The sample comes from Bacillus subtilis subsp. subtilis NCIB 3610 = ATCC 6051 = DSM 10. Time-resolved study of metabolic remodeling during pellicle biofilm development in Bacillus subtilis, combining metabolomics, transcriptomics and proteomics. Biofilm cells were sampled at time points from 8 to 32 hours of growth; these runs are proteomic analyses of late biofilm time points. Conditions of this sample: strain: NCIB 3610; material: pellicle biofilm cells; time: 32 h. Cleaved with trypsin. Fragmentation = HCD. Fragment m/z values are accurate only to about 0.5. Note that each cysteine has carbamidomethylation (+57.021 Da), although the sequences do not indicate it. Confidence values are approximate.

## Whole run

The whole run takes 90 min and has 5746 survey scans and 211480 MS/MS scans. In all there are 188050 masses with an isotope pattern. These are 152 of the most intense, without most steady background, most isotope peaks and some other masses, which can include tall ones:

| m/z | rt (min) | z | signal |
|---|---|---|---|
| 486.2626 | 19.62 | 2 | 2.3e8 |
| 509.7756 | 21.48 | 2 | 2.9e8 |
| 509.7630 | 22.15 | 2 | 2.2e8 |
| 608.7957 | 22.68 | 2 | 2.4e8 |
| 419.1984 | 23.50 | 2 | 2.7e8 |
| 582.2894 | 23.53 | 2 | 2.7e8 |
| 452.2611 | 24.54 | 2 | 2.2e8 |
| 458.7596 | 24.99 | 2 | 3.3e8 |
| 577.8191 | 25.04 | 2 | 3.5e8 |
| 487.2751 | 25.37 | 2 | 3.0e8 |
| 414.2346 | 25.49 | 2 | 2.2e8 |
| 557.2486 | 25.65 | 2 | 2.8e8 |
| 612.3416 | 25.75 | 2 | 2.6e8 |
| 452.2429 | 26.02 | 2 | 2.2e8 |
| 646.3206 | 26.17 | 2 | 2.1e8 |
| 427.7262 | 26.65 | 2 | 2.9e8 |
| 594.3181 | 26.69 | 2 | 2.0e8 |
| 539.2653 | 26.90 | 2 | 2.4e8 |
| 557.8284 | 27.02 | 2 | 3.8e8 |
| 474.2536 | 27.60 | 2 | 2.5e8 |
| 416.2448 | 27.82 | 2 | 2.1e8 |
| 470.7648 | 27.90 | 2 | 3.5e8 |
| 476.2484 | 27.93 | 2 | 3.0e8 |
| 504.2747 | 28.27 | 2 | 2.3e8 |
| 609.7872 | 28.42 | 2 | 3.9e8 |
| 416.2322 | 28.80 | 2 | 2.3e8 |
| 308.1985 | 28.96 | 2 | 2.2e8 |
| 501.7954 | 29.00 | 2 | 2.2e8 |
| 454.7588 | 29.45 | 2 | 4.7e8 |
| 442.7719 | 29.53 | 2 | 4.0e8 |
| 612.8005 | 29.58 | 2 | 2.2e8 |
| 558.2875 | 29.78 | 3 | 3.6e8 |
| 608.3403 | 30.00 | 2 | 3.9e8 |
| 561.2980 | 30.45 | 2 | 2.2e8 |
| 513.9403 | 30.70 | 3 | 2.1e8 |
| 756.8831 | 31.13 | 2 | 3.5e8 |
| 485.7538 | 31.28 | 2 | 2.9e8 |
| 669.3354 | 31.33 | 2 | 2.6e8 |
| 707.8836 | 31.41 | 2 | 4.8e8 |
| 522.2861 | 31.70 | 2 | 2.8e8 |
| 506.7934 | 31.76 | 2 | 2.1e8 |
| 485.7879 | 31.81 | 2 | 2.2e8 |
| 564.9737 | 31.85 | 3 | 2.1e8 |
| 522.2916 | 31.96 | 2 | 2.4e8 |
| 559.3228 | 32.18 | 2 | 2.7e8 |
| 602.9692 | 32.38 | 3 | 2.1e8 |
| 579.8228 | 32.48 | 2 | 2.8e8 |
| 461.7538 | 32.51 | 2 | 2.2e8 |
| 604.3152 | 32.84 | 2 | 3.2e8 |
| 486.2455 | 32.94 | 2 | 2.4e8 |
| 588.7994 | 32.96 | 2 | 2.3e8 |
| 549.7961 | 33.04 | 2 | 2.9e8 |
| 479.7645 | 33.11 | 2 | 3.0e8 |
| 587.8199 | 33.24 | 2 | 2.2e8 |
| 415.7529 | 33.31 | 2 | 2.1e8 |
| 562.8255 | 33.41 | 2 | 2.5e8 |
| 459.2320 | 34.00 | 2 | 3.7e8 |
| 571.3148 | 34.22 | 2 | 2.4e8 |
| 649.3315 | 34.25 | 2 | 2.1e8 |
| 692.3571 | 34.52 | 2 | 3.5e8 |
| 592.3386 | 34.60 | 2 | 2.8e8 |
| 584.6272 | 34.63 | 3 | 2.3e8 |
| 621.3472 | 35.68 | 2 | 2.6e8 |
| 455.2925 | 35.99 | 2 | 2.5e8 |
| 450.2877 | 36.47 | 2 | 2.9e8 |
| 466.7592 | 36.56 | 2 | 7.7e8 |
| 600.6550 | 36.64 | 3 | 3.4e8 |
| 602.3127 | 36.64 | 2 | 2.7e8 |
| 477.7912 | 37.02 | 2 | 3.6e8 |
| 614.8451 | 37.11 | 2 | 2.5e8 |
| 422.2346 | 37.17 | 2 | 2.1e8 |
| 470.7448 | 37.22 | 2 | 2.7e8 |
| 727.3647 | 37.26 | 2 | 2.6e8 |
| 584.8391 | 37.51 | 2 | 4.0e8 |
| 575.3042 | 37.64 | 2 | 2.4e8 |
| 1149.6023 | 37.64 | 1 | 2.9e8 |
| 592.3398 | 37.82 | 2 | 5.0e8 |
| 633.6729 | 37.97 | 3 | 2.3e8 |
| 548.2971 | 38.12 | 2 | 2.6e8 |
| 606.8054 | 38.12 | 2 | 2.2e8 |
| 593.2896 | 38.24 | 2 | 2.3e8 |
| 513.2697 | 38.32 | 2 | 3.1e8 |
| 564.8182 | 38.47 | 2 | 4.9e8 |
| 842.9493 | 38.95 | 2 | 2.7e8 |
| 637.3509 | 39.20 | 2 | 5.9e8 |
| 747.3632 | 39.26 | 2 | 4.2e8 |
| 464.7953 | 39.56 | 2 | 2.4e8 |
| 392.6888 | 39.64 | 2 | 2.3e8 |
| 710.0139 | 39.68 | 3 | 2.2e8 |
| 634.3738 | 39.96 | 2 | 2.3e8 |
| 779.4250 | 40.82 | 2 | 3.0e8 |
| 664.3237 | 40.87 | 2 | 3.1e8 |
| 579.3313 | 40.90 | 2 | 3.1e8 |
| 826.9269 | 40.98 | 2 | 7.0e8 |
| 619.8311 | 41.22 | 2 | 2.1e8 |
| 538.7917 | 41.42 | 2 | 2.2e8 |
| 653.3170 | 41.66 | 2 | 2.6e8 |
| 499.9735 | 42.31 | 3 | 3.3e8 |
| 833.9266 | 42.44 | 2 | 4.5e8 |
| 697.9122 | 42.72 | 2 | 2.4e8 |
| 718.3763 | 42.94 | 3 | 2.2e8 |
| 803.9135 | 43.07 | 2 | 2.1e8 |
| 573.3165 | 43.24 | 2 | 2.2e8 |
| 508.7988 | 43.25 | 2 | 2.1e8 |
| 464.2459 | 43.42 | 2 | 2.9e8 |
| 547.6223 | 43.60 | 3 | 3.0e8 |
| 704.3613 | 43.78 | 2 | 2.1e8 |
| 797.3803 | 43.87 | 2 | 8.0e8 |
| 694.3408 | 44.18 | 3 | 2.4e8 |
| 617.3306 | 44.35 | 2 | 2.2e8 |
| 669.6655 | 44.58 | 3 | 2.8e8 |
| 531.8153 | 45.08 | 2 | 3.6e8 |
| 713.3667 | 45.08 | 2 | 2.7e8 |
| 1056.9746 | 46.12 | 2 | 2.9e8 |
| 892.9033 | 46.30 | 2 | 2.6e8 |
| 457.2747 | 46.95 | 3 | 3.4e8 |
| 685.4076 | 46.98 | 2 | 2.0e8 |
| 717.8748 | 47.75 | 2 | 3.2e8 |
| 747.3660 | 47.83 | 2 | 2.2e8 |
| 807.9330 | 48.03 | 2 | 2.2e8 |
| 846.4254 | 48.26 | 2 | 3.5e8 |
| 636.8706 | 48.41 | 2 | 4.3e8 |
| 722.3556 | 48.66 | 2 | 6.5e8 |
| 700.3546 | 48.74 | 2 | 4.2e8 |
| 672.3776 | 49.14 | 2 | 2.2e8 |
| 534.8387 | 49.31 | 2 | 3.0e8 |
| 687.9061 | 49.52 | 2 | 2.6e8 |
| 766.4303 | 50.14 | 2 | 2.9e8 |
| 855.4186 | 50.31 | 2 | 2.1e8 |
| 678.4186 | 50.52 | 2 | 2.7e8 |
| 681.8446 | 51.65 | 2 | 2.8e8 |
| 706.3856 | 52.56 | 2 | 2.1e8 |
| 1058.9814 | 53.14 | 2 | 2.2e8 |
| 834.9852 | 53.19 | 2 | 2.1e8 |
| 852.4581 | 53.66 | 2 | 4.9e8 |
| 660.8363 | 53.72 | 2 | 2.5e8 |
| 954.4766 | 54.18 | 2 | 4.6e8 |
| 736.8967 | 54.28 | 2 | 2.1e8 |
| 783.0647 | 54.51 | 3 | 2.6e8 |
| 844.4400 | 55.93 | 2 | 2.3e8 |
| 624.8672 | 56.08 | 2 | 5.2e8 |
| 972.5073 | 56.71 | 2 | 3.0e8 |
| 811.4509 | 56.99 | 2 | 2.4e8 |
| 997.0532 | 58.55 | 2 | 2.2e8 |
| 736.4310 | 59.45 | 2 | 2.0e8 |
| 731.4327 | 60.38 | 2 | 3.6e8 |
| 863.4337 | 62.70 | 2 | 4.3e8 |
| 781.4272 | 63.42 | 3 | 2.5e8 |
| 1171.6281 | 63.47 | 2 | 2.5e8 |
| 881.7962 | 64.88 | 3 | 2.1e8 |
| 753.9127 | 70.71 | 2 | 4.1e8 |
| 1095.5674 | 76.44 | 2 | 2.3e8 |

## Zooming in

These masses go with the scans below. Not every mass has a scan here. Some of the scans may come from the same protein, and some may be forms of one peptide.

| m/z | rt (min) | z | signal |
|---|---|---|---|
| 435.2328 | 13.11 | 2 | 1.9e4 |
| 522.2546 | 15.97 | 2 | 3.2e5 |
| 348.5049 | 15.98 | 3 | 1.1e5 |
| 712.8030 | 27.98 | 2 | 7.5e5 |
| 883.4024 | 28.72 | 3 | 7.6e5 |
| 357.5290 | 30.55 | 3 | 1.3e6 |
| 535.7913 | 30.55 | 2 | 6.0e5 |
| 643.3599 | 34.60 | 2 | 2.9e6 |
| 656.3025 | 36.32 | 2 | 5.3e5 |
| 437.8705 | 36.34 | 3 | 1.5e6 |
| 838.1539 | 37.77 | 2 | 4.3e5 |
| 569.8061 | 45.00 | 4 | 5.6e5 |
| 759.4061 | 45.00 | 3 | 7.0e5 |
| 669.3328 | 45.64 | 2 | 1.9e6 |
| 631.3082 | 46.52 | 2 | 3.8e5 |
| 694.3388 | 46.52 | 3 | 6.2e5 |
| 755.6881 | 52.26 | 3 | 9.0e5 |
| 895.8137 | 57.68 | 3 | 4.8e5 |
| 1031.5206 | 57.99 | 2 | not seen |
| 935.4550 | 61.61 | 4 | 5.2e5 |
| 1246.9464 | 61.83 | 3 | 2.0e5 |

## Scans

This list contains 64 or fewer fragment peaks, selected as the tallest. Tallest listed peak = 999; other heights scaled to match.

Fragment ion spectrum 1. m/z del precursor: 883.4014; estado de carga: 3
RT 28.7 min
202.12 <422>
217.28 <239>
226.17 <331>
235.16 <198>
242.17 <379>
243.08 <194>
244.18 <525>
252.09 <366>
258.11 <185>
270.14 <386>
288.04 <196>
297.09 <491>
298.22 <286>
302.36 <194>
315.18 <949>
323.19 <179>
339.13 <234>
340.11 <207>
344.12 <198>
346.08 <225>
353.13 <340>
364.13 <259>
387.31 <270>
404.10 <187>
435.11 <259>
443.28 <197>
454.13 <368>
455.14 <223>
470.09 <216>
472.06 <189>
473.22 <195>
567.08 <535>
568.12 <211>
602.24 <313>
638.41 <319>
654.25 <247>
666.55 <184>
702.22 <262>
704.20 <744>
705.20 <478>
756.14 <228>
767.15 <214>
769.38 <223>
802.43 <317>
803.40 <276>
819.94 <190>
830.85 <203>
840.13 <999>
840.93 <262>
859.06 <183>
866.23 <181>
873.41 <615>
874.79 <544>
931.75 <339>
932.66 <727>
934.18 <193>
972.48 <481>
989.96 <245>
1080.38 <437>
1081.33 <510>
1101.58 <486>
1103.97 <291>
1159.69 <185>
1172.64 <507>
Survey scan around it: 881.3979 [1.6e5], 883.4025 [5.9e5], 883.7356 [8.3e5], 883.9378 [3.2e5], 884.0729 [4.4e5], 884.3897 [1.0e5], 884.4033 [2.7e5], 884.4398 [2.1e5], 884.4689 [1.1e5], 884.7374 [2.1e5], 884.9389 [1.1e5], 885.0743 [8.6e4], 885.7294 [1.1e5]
Fragment ions: 202.12: b_2, 258.11: y_2-H2O, 315.18: b_3, 404.10: y_3, 443.28: b_4, 567.08: y_4, 568.12: y_4 13C, 704.20: y_5, 756.14: y_13²⁺, 830.85: y_15-H2O²⁺, 840.13: y_15²⁺, 866.23: b_8-NH3, 931.75: y_17²⁺, 1080.38: y_9, 1103.97: y_20²⁺
Interpretation: NSLQNNDPSPATAEEGGYVHYQEK (99%)
Protein: Catalase-2 (katE, P42234)

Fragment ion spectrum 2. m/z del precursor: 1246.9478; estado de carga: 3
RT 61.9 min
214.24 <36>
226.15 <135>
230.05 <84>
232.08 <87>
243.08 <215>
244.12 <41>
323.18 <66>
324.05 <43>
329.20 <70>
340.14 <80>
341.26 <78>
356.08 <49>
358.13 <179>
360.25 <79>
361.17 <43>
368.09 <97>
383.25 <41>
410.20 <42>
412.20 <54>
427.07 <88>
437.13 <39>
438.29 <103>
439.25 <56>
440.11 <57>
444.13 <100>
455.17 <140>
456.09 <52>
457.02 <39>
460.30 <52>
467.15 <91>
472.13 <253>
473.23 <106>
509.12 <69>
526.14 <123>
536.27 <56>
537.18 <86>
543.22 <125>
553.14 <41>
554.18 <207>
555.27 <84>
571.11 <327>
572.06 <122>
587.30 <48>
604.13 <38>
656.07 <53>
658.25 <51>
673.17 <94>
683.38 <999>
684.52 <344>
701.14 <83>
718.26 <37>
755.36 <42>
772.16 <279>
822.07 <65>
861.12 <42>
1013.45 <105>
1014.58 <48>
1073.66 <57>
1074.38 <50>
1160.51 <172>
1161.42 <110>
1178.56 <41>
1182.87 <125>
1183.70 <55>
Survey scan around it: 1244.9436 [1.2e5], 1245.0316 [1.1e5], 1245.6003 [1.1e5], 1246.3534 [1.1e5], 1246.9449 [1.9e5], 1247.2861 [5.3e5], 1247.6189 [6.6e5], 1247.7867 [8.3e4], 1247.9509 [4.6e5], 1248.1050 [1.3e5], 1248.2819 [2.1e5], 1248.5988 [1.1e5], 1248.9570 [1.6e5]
Fragment ions: 232.08: y_2, 243.08: b_2, 340.14: b_3-H2O, 358.13: b_3, 360.25: y_3, 444.13: a_4, 455.17: b_4-NH3 or y_4-H2O, 472.13: b_4, 473.23: y_4, 543.22: a_5, 553.14: b_5-H2O, 554.18: b_5-NH3, 555.27: b_5-NH3 13C, 571.11: b_5, 572.06: b_5 13C, 683.38: y_6, 684.52: y_6 13C, 701.14: b_6-NH3, 718.26: b_6, 1013.45: y_9, 1014.58: y_9 13C, 1073.66: y_20²⁺, 1160.51: y_10, 1161.42: y_10 13C, 1182.87: y_22²⁺
Interpretation: NQDNVFAETEQVAFHPGNVVPGIDFTNDPLLQGR (90%)
Protein: Catalase-2 (katE, P42234)

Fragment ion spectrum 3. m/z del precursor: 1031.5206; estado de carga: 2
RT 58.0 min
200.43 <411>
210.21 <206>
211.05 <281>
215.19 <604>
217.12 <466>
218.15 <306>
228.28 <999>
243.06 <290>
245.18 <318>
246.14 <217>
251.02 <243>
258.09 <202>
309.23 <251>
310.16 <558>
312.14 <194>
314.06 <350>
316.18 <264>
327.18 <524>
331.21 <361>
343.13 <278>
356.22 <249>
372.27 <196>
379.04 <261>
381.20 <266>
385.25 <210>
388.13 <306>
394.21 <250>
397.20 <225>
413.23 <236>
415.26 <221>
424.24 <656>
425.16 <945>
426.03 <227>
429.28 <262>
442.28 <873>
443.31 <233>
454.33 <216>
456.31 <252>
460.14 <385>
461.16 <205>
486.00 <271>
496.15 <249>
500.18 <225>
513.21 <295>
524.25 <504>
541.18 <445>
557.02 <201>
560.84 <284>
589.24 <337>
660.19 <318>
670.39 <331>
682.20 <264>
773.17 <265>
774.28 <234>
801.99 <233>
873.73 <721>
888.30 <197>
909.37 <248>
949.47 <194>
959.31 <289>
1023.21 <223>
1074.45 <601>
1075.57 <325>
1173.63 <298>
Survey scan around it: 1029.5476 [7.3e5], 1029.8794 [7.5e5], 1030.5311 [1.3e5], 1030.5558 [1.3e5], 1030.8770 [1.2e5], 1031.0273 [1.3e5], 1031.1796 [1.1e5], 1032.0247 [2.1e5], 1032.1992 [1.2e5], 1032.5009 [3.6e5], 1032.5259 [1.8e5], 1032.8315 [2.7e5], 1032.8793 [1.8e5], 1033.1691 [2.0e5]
Fragment ions: 210.21: b_2-H2O, 211.05: b_2-NH3, 228.28: b_2, 309.23: b_3-H2O, 310.16: b_3-NH3, 327.18: b_3, 331.21: y_3, 424.24: b_4-H2O, 425.16: b_4-NH3, 426.03: b_4-NH3 13C, 442.28: b_4, 443.31: b_4 13C, 460.14: y_4, 513.21: a_5, 524.25: b_5-NH3, 541.18: b_5, 589.24: y_5, 660.19: y_6, 670.39: b_6-H2O, 773.17: y_7, 888.30: y_8, 959.31: y_9, 1074.45: y_10, 1075.57: y_10 13C, 1173.63: y_11
Interpretation: QVVDVFSNVDADLAEEIAK (99%)
Protein: Catalase-2 (katE, P42234)

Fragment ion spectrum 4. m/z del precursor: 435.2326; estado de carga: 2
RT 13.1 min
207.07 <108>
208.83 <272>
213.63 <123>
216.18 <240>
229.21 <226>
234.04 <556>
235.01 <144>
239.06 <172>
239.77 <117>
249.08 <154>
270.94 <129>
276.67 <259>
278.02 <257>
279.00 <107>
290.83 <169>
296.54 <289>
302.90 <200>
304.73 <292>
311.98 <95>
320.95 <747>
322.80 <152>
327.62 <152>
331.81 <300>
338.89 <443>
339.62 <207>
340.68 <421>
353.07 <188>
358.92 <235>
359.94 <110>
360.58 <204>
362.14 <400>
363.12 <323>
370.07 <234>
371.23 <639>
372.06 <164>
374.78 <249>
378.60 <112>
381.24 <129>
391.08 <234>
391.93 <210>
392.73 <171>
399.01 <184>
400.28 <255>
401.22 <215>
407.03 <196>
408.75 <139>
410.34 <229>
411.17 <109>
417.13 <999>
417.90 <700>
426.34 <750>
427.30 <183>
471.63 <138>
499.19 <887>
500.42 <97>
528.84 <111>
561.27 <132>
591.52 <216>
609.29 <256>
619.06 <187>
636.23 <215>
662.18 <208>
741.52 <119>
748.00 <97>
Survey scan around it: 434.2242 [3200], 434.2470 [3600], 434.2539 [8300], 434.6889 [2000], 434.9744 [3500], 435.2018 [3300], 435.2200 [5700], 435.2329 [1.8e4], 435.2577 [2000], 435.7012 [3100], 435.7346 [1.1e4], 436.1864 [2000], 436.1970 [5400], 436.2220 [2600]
Fragment ions: 234.04: y_2, 239.06: b_2-NH3, 353.07: b_3-NH3 or y_3-H2O, 362.14: b_6²⁺, 370.07: b_3, 371.23: y_3, 372.06: y_3 13C, 426.34: prec-H2O²⁺, 499.19: b_4, 636.23: b_5
Interpretation: RVNEHSK (50%)
Protein: Catalase-2 (katE, P42234), if the peptide is right

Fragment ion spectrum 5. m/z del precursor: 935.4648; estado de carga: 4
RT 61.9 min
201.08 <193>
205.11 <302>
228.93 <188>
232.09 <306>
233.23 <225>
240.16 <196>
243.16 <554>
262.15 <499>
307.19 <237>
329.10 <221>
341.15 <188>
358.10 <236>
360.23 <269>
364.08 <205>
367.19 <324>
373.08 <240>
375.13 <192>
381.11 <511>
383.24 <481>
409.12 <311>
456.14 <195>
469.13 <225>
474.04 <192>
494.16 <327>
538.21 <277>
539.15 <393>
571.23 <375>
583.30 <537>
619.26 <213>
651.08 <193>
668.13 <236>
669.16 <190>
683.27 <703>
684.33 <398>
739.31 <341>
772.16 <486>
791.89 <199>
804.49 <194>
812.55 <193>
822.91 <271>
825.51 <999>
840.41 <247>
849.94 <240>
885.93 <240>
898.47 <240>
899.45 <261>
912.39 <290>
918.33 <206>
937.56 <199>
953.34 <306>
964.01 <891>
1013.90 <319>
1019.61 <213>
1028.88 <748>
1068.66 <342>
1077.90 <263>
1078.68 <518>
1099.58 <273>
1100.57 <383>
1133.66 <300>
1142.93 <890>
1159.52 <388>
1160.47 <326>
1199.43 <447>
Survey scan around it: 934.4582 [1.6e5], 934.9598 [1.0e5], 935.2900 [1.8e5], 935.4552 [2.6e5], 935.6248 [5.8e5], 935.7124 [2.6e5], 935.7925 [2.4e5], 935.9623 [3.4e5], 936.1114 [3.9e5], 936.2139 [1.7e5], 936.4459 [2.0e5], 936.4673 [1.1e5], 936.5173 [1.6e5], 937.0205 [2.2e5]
The same neutral mass as scan 2, at another charge and at about the same time. Recurring here: scan 2's b_2, b_3, b_5, y_2, y_3 and y_6.
Fragment ions: 232.09: y_2, 243.16: b_2, 341.15: b_3-NH3, 358.10: b_3, 360.23: y_3, 571.23: b_5, 683.27: y_6, 684.33: y_6 13C, 912.39: y_8, 918.33: b_8, 1019.61: b_9
Interpretation: NQDNVFAETEQVAFHPGNVVPGIDFTNDPLLQGR (90%)
Protein: Catalase-2 (katE, P42234)

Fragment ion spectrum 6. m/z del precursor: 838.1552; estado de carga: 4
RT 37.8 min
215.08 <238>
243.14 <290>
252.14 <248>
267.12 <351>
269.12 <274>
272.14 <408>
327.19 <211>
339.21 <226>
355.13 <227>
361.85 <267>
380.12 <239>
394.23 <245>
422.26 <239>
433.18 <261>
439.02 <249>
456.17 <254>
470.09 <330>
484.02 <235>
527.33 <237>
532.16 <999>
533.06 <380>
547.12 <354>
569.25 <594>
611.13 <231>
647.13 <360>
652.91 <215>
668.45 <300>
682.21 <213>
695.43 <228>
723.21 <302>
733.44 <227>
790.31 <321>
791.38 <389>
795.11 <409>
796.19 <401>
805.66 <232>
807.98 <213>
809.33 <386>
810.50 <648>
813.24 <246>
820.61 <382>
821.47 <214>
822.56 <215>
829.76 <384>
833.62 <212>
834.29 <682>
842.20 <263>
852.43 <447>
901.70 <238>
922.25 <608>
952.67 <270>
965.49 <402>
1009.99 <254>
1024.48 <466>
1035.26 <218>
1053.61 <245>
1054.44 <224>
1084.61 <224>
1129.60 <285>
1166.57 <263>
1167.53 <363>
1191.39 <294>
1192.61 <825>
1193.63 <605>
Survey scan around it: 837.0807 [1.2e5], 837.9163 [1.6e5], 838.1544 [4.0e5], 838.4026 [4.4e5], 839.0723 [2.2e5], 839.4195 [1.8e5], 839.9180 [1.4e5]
Fragment ions: 422.26: b_5-NH3, 439.02: b_5, 532.16: y_4, 533.06: y_4 13C, 647.13: y_5, 723.21: b_7 or b_13²⁺, 810.50: y_6, 833.62: prec-H2O⁴⁺, 852.43: b_8, 901.70: b_16²⁺ or b_23³⁺, 952.67: y_15²⁺, 965.49: b_9, 1166.57: y_9, 1192.61: y_19²⁺
Interpretation: LGGPNFHEIPINRPVCPFHNNQYDGYHR as its M+1 isotope (90%)
Protein: Catalase-2 (katE, P42234)

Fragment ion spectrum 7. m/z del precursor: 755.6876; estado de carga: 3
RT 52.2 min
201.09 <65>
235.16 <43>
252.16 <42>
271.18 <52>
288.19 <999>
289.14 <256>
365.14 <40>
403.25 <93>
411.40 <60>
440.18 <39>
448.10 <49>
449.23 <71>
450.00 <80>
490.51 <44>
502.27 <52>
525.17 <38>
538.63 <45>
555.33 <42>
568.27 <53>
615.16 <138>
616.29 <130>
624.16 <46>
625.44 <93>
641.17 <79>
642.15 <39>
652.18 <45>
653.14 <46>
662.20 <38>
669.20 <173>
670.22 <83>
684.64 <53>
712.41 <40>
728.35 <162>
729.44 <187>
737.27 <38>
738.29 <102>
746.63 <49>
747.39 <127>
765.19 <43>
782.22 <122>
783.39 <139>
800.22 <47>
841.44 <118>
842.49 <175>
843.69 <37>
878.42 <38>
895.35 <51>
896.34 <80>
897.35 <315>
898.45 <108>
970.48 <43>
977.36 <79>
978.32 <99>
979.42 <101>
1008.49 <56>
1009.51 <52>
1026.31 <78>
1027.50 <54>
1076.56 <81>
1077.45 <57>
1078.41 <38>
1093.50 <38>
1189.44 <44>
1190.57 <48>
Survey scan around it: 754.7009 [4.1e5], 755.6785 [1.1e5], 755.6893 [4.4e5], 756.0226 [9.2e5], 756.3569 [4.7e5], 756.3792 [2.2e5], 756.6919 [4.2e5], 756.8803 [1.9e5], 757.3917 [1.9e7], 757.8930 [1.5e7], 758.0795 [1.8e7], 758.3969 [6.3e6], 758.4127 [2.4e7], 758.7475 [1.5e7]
Fragment ions: 449.23: y_7²⁺, 538.63: b_10²⁺, 555.33: b_6, 568.27: y_4, 652.18: y_5-NH3, 669.20: y_5, 670.22: y_5 13C, 782.22: y_12²⁺ or y_6-H2O, 783.39: y_6-NH3, 800.22: y_6, 897.35: y_7, 898.45: y_7 13C, 977.36: b_9, 1026.31: y_8, 1027.50: y_8 13C, 1076.56: b_10, 1077.45: b_10 13C, 1189.44: y_9
Interpretation: GFGVHGFFQVYEPMTEYTR (99%)
Protein: Catalase-2 (katE, P42234)

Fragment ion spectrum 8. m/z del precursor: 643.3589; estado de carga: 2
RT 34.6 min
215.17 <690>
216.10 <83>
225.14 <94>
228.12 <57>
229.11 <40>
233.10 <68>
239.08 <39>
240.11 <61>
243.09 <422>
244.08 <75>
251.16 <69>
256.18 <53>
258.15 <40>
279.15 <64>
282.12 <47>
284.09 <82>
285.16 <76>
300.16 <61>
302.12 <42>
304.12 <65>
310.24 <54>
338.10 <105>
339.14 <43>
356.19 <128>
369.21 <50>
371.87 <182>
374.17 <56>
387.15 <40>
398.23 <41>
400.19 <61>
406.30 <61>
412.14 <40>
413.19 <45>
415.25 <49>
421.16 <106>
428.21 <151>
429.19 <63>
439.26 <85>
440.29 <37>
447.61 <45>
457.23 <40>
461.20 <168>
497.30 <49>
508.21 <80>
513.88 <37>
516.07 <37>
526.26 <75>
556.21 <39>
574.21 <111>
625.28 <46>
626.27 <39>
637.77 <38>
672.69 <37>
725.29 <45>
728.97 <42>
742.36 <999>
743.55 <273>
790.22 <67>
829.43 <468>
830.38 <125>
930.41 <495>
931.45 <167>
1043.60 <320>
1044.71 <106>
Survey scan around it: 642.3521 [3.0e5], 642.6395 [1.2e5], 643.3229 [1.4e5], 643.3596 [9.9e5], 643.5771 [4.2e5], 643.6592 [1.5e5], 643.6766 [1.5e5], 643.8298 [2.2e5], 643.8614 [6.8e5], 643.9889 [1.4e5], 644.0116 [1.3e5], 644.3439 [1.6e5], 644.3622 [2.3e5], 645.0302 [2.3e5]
Fragment ions: 215.17: a_2, 225.14: b_2-H2O, 228.12: y_2-H2O, 243.09: b_2, 338.10: b_3-H2O, 356.19: b_3, 371.87: y_7²⁺, 374.17: y_3, 415.25: y_8²⁺, 439.26: b_4-H2O, 457.23: b_4, 461.20: y_4, 526.26: b_5-H2O, 574.21: y_5, 725.29: y_7-NH3, 742.36: y_7, 743.55: y_7 13C, 829.43: y_8, 830.38: y_8 13C, 930.41: y_9, 931.45: y_9 13C, 1043.60: y_10, 1044.71: y_10 13C
Interpretation: EILTSPALSQAR (99%)
Protein: Catalase-2 (katE, P42234)

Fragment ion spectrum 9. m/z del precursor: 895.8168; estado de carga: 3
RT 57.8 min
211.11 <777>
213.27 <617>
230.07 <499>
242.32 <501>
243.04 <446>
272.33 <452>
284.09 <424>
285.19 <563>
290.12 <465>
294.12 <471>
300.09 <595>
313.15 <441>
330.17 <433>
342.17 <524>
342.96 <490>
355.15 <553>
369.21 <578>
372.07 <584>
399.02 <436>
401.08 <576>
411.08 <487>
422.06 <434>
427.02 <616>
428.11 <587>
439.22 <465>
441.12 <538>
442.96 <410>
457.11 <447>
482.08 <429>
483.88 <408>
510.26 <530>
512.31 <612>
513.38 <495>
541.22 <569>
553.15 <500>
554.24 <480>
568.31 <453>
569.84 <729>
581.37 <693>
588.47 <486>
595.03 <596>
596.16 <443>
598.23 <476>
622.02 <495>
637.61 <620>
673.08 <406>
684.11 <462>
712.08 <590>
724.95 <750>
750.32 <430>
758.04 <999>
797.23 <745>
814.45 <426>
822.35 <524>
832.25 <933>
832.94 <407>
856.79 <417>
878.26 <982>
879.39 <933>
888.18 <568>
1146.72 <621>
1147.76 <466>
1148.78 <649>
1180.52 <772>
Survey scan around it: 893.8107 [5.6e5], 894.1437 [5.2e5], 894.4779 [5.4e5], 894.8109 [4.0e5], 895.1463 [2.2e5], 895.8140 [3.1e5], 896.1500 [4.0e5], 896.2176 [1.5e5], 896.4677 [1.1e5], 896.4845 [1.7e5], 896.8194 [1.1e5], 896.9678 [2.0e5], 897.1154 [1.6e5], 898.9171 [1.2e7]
Fragment ions: 313.15: b_4, 588.47: y_6, 684.11: b_8, 797.23: b_9, 1146.72: y_12, 1147.76: y_12 13C
Interpretation: AIGAANEGIDLLQSSVGTTEGLGIVTAK (90%)
Protein: Catalase-2 (katE, P42234)

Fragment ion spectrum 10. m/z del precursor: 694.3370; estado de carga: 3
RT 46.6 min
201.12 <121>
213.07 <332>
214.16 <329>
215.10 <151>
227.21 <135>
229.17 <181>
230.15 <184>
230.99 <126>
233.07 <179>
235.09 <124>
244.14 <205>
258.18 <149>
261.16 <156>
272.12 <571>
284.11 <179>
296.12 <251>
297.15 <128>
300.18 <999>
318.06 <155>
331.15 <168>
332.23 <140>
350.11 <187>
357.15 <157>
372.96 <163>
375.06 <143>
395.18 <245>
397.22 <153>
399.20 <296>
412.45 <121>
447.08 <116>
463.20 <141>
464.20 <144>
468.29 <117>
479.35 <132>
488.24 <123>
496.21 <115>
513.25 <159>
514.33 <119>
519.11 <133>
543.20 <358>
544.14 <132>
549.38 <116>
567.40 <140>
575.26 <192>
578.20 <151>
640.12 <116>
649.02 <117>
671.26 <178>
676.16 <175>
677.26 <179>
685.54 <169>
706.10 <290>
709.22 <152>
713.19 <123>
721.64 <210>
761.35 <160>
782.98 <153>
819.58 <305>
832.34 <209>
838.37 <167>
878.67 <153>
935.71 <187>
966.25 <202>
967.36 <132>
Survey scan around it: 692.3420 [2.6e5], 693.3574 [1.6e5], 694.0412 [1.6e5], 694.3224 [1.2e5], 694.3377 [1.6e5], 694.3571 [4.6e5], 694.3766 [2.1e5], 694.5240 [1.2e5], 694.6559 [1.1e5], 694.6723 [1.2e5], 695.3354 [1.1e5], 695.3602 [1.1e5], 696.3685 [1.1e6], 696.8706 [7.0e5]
Fragment ions: no assignments
Interpretation: no peptide assigned

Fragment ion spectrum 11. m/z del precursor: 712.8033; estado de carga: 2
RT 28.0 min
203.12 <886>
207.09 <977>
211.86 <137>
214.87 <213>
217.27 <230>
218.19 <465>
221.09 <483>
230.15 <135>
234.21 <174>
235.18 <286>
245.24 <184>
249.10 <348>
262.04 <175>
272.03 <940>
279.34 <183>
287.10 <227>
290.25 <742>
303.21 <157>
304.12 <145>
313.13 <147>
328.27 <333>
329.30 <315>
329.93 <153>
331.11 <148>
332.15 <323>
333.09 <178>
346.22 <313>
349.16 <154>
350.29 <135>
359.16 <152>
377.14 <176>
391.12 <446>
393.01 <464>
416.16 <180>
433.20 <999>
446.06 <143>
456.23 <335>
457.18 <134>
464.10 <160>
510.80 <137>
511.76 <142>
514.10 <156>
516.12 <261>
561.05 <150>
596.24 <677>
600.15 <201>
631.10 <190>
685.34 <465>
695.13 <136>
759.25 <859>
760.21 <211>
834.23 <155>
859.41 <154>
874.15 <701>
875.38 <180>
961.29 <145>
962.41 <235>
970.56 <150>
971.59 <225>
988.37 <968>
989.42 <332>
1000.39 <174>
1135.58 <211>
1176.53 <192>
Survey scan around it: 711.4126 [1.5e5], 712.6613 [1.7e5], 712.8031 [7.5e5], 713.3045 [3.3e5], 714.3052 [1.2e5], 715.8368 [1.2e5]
Fragment ions: 203.12: b_2, 218.19: y_2, 262.04: a_3, 272.03: b_3-H2O, 290.25: b_3, 328.27: y_3-H2O, 346.22: y_3, 416.16: y_4-NH3, 433.20: y_4, 596.24: y_5, 759.25: y_6, 760.21: y_6 13C, 874.15: y_7, 988.37: y_8, 989.42: y_8 13C, 1135.58: y_9
Interpretation: SDSFNDYYSQAK (99%)
Protein: Catalase-2 (katE, P42234)

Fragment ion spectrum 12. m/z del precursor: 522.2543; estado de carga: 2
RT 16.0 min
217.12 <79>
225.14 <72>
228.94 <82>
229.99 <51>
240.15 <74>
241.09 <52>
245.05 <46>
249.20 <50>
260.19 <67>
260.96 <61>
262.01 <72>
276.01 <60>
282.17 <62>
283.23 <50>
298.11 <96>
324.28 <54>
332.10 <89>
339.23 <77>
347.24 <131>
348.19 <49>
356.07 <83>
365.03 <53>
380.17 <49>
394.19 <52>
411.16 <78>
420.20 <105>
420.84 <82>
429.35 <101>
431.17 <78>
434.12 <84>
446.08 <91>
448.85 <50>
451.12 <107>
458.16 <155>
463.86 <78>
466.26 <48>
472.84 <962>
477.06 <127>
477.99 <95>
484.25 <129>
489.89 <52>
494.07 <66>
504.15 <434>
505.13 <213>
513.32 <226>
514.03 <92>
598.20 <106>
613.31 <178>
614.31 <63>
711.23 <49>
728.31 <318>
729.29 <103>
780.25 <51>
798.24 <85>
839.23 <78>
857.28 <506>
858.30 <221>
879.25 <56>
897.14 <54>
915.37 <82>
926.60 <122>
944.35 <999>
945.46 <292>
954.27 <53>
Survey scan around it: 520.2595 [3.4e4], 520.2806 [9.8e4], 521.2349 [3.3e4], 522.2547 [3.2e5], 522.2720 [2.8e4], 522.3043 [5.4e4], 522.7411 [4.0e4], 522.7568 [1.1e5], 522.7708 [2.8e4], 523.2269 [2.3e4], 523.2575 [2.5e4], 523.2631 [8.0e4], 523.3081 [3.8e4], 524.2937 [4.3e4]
Fragment ions: 260.19: y_2, 298.11: b_3-H2O, 347.24: y_3, 420.20: y_7-H2O²⁺, 429.35: y_7²⁺, 431.17: b_4, 466.26: y_4-H2O, 472.84: y_8²⁺, 484.25: y_4, 513.32: prec-H2O²⁺, 613.31: y_5, 614.31: y_5 13C, 711.23: y_6-NH3, 728.31: y_6, 729.29: y_6 13C, 857.28: y_7, 858.30: y_7 13C, 879.25: b_8-H2O, 944.35: y_8, 945.46: y_8 13C
Interpretation: VSEDEHSLK (99%)
Protein: Catalase-2 (katE, P42234)

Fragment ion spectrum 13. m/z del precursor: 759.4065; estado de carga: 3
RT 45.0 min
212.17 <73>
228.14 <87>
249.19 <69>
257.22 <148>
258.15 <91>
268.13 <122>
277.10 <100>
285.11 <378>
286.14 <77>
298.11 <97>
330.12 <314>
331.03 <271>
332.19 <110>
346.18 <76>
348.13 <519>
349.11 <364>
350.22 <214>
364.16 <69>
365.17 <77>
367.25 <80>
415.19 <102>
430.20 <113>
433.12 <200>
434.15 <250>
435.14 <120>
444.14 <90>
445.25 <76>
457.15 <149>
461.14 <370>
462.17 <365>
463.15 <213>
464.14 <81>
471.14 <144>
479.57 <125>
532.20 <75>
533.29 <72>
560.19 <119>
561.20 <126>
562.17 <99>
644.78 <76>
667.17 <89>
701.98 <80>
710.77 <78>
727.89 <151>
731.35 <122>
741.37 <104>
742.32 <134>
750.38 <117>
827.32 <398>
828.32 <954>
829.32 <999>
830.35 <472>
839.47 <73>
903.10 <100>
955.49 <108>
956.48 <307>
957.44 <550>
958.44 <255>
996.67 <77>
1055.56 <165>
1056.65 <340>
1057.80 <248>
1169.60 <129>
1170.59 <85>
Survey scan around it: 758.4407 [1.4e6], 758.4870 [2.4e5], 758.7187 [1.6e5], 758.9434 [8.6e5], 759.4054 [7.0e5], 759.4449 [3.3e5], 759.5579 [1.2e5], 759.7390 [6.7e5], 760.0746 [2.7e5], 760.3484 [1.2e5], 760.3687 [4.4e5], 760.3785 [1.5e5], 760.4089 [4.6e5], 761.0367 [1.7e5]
Fragment ions: 257.22: a_2 or y_2-H2O, 285.11: b_2, 346.18: y_3, 457.15: y_12³⁺ or y_4-H2O, 471.14: b_3, 560.19: y_15³⁺, 644.78: b_11²⁺, 741.37: y_13²⁺, 839.47: y_15²⁺, 996.67: y_17²⁺
Interpretation: FHWKPVLGVHSLVWDEAQK (90%)
Protein: Catalase-2 (katE, P42234)

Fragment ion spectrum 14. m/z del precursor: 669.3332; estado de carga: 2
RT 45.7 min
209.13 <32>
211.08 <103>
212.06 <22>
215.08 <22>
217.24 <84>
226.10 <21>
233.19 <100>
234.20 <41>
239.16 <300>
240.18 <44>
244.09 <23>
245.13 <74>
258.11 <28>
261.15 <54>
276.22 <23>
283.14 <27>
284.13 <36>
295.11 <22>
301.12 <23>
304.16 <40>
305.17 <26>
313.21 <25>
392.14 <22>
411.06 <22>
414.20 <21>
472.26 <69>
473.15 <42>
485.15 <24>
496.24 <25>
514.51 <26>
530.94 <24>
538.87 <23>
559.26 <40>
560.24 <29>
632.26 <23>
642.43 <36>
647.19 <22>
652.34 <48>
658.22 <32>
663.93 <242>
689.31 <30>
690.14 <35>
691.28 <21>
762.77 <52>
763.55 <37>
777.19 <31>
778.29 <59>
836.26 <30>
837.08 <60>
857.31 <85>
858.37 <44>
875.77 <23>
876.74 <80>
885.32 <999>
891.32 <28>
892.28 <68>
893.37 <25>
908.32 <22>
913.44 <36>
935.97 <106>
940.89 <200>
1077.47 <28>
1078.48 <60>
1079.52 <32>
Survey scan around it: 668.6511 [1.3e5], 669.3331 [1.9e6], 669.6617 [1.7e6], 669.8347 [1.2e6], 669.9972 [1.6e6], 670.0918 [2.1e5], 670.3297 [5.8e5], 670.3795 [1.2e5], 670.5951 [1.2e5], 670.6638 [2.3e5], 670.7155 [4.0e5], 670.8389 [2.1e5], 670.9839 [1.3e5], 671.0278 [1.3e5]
Fragment ions: 233.19: a_2, 258.11: y_2-H2O, 261.15: b_2, 276.22: y_2, 472.26: y_4, 559.26: y_5, 891.32: y_8, 1077.47: y_9
Interpretation: LFWNSMSPVEK (90%)
Protein: Catalase-2 (katE, P42234)

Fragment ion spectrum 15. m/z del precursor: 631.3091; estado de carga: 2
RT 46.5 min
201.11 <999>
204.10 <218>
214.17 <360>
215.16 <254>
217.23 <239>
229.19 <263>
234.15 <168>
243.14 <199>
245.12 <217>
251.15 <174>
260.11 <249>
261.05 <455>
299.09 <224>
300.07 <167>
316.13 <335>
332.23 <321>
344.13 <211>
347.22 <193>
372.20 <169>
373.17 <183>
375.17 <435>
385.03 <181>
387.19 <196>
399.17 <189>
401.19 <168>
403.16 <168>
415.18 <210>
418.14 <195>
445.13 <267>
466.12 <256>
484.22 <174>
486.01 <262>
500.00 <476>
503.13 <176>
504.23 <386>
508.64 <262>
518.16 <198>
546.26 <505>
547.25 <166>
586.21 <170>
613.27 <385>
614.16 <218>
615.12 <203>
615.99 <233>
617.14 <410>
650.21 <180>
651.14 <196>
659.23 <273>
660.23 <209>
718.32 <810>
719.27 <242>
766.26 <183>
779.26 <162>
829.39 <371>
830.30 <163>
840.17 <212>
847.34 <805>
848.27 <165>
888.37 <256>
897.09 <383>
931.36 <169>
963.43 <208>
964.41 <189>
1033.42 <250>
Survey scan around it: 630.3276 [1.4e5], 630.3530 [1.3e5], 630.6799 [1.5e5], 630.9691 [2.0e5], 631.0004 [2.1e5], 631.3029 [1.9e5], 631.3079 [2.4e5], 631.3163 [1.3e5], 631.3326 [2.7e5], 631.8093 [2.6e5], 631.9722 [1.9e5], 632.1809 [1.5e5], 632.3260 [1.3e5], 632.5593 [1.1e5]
Fragment ions: 201.11: a_2, 204.10: y_2, 229.19: b_2, 243.14: y_3-H2O, 261.05: y_3, 375.17: y_4, 387.19: a_3, 415.18: b_3, 504.23: y_5, 617.14: y_6, 718.32: y_7, 719.27: y_7 13C, 847.34: y_8, 848.27: y_8 13C, 1033.42: y_9
Interpretation: DLWETIENGGK (99%)
Protein: Catalase-2 (katE, P42234)

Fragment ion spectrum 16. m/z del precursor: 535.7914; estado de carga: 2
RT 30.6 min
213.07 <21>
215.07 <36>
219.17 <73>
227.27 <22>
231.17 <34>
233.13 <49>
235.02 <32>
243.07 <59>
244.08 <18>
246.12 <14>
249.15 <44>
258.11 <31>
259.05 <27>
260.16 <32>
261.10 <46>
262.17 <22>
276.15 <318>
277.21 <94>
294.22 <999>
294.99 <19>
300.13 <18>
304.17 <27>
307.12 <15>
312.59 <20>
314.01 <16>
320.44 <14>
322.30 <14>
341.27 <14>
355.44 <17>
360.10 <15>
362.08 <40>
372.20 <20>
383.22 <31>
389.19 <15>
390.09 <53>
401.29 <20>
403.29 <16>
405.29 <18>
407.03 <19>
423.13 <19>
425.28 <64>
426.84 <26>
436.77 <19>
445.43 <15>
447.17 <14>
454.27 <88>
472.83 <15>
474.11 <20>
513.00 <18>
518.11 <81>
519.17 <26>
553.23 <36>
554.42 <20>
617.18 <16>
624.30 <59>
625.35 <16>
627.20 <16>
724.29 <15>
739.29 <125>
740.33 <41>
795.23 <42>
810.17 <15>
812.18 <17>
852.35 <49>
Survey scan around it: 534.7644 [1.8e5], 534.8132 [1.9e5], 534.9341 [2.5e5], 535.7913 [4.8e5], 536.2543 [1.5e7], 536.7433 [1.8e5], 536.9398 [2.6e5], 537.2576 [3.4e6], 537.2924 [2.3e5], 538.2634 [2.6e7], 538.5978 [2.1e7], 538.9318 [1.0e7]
Fragment ions: 219.17: b_2, 294.22: y_2-H2O, 304.17: a_3, 312.59: y_6²⁺, 383.22: y_3, 426.84: y_8²⁺, 454.27: y_4, 518.11: b_5, 519.17: b_5 13C, 553.23: y_5, 624.30: y_6, 625.35: y_6 13C, 739.29: y_7, 740.33: y_7 13C, 852.35: y_8
Interpretation: AFIDAVAAHR (99%)
Protein: Catalase-2 (katE, P42234)

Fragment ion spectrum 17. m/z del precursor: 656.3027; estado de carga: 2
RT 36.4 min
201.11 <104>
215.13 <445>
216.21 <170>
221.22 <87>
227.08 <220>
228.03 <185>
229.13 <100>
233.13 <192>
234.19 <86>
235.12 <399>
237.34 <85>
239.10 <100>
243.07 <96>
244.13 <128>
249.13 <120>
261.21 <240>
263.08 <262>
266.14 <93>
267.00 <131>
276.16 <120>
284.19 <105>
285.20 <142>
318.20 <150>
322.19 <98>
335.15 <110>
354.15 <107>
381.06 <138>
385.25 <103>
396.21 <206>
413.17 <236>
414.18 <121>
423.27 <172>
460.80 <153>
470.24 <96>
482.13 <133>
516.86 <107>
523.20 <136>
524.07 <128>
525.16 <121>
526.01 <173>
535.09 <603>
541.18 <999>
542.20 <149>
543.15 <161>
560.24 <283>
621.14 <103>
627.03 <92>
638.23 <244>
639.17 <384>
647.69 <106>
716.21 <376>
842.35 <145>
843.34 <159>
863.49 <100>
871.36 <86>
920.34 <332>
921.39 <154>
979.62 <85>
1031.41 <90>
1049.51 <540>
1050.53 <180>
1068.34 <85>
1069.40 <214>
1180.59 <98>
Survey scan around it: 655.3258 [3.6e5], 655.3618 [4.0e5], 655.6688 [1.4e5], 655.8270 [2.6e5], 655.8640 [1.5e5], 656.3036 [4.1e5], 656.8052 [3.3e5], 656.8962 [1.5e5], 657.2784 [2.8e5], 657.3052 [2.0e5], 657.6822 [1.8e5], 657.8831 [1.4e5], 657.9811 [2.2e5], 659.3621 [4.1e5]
Fragment ions: 235.12: a_2, 263.08: b_2, 322.19: y_2, 423.27: y_3, 460.80: y_8²⁺, 560.24: y_4, 716.21: y_6, 863.49: y_7, 871.36: b_8-H2O, 920.34: y_8, 921.39: y_8 13C, 1049.51: y_9, 1050.53: y_9 13C, 1180.59: y_10
Interpretation: MMEGFGVHTFR (99%)
Protein: Catalase-2 (katE, P42234)

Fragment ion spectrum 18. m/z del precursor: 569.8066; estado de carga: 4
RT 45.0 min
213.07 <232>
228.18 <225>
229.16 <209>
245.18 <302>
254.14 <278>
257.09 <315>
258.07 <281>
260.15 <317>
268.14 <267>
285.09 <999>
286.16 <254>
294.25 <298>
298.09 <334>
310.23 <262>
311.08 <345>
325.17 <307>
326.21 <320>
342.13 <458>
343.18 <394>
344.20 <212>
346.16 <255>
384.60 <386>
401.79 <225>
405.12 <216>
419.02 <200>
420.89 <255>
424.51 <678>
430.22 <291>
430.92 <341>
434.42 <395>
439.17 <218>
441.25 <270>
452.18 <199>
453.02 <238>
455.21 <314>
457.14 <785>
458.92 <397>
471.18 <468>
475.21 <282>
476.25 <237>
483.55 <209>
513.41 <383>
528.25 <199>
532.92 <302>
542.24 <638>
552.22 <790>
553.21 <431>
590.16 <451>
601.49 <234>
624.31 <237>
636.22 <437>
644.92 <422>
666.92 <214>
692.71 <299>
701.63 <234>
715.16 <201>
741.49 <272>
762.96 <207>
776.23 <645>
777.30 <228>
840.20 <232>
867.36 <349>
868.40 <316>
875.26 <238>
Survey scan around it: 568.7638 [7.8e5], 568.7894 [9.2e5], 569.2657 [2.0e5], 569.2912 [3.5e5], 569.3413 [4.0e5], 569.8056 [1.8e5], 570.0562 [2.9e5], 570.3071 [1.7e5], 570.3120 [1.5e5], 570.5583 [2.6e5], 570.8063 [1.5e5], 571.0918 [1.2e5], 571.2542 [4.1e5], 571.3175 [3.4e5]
The same neutral mass as scan 13, at another charge and at about the same time. Recurring here: that scan's b_2, b_3, b_11²⁺, y_3 and y_13²⁺.
Fragment ions: 257.09: a_2 or y_2-H2O, 285.09: b_2, 346.16: y_3, 405.12: y_10³⁺, 471.18: b_3, 475.21: y_4, 483.55: b_8²⁺, 532.92: b_9²⁺, 590.16: y_5, 601.49: b_10²⁺ or b_15³⁺, 644.92: b_11²⁺, 701.63: b_12²⁺, 741.49: y_13²⁺, 776.23: y_6, 777.30: y_6 13C, 875.26: y_7
Interpretation: FHWKPVLGVHSLVWDEAQK (99%)
Protein: Catalase-2 (katE, P42234)

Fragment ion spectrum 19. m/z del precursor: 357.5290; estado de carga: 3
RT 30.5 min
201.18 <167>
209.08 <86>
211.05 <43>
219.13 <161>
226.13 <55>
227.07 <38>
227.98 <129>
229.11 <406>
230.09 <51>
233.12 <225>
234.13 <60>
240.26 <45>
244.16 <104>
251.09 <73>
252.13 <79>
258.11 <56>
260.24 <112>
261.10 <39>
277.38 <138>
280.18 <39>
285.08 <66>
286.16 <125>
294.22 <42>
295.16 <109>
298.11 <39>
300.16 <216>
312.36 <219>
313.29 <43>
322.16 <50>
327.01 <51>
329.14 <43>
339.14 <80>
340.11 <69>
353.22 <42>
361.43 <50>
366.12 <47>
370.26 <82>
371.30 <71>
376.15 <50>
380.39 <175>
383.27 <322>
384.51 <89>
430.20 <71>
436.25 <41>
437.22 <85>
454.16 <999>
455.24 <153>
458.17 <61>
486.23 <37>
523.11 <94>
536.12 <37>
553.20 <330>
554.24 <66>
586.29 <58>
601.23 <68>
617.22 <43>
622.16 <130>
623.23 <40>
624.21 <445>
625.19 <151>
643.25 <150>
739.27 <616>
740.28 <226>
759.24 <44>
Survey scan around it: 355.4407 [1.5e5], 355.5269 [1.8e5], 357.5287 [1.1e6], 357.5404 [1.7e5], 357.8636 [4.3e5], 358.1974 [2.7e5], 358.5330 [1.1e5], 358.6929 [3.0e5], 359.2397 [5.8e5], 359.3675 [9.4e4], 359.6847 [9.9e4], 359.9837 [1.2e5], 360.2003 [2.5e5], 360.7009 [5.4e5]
The same neutral mass as scan 16, in a different charge state and at about the same time. Recurring here: scan 16's b_2, y_3, y_4, y_5, y_6 and y_7.
Fragment ions: 209.08: y_6³⁺, 219.13: b_2, 277.38: y_5²⁺, 295.16: y_2-NH3, 300.16: b_6-H2O²⁺, 370.26: y_7²⁺, 380.39: b_8²⁺, 383.27: y_3, 437.22: y_4-NH3, 454.16: y_4, 455.24: y_4 13C, 553.20: y_5, 554.24: y_5 13C, 617.22: b_6, 624.21: y_6, 625.19: y_6 13C, 739.27: y_7, 740.28: y_7 13C, 759.24: b_8
Interpretation: AFIDAVAAHR (99%)
Protein: Catalase-2 (katE, P42234)

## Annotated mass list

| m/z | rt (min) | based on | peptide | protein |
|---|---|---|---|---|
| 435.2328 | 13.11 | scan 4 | RVNEHSK (uncertain) | katE, if the peptide is right |
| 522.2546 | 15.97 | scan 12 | VSEDEHSLK | katE |
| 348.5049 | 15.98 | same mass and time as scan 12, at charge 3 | VSEDEHSLK | katE |
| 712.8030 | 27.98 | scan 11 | SDSFNDYYSQAK | katE |
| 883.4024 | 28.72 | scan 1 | NSLQNNDPSPATAEEGGYVHYQEK | katE |
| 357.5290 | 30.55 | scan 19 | AFIDAVAAHR | katE |
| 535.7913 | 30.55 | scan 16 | AFIDAVAAHR | katE |
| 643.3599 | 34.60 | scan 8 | EILTSPALSQAR | katE |
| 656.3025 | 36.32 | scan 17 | MMEGFGVHTFR | katE |
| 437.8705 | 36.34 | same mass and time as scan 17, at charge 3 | MMEGFGVHTFR | katE |
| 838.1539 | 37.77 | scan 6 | LGGPNFHEIPINRPVCPFHNNQYDGYHR as its M+1 isotope | katE |
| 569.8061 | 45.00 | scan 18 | FHWKPVLGVHSLVWDEAQK | katE |
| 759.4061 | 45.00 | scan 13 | FHWKPVLGVHSLVWDEAQK | katE |
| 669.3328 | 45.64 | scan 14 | LFWNSMSPVEK | katE |
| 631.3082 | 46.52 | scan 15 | DLWETIENGGK | katE |
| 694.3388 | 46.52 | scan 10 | not assigned | - |
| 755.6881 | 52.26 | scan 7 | GFGVHGFFQVYEPMTEYTR | katE |
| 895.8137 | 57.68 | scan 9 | AIGAANEGIDLLQSSVGTTEGLGIVTAK | katE |
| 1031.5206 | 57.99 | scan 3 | QVVDVFSNVDADLAEEIAK | katE |
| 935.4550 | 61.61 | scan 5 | NQDNVFAETEQVAFHPGNVVPGIDFTNDPLLQGR | katE |
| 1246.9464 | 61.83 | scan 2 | NQDNVFAETEQVAFHPGNVVPGIDFTNDPLLQGR | katE |

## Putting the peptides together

- Scans 1, 2, 3, 5, 6, 7, 8, 9, 11, 12, 13, 14, 15, 16, 17, 18 and 19: 14 peptides of Catalase-2 (katE, P42234). These scans cover residues 38-46, 81-99, 218-228, 241-259, 271-281, 328-361, 373-400, 413-436, 446-468, 490-508, 523-534, 633-660 and 671-680 of its 686 residues. Scan 4 may belong here too.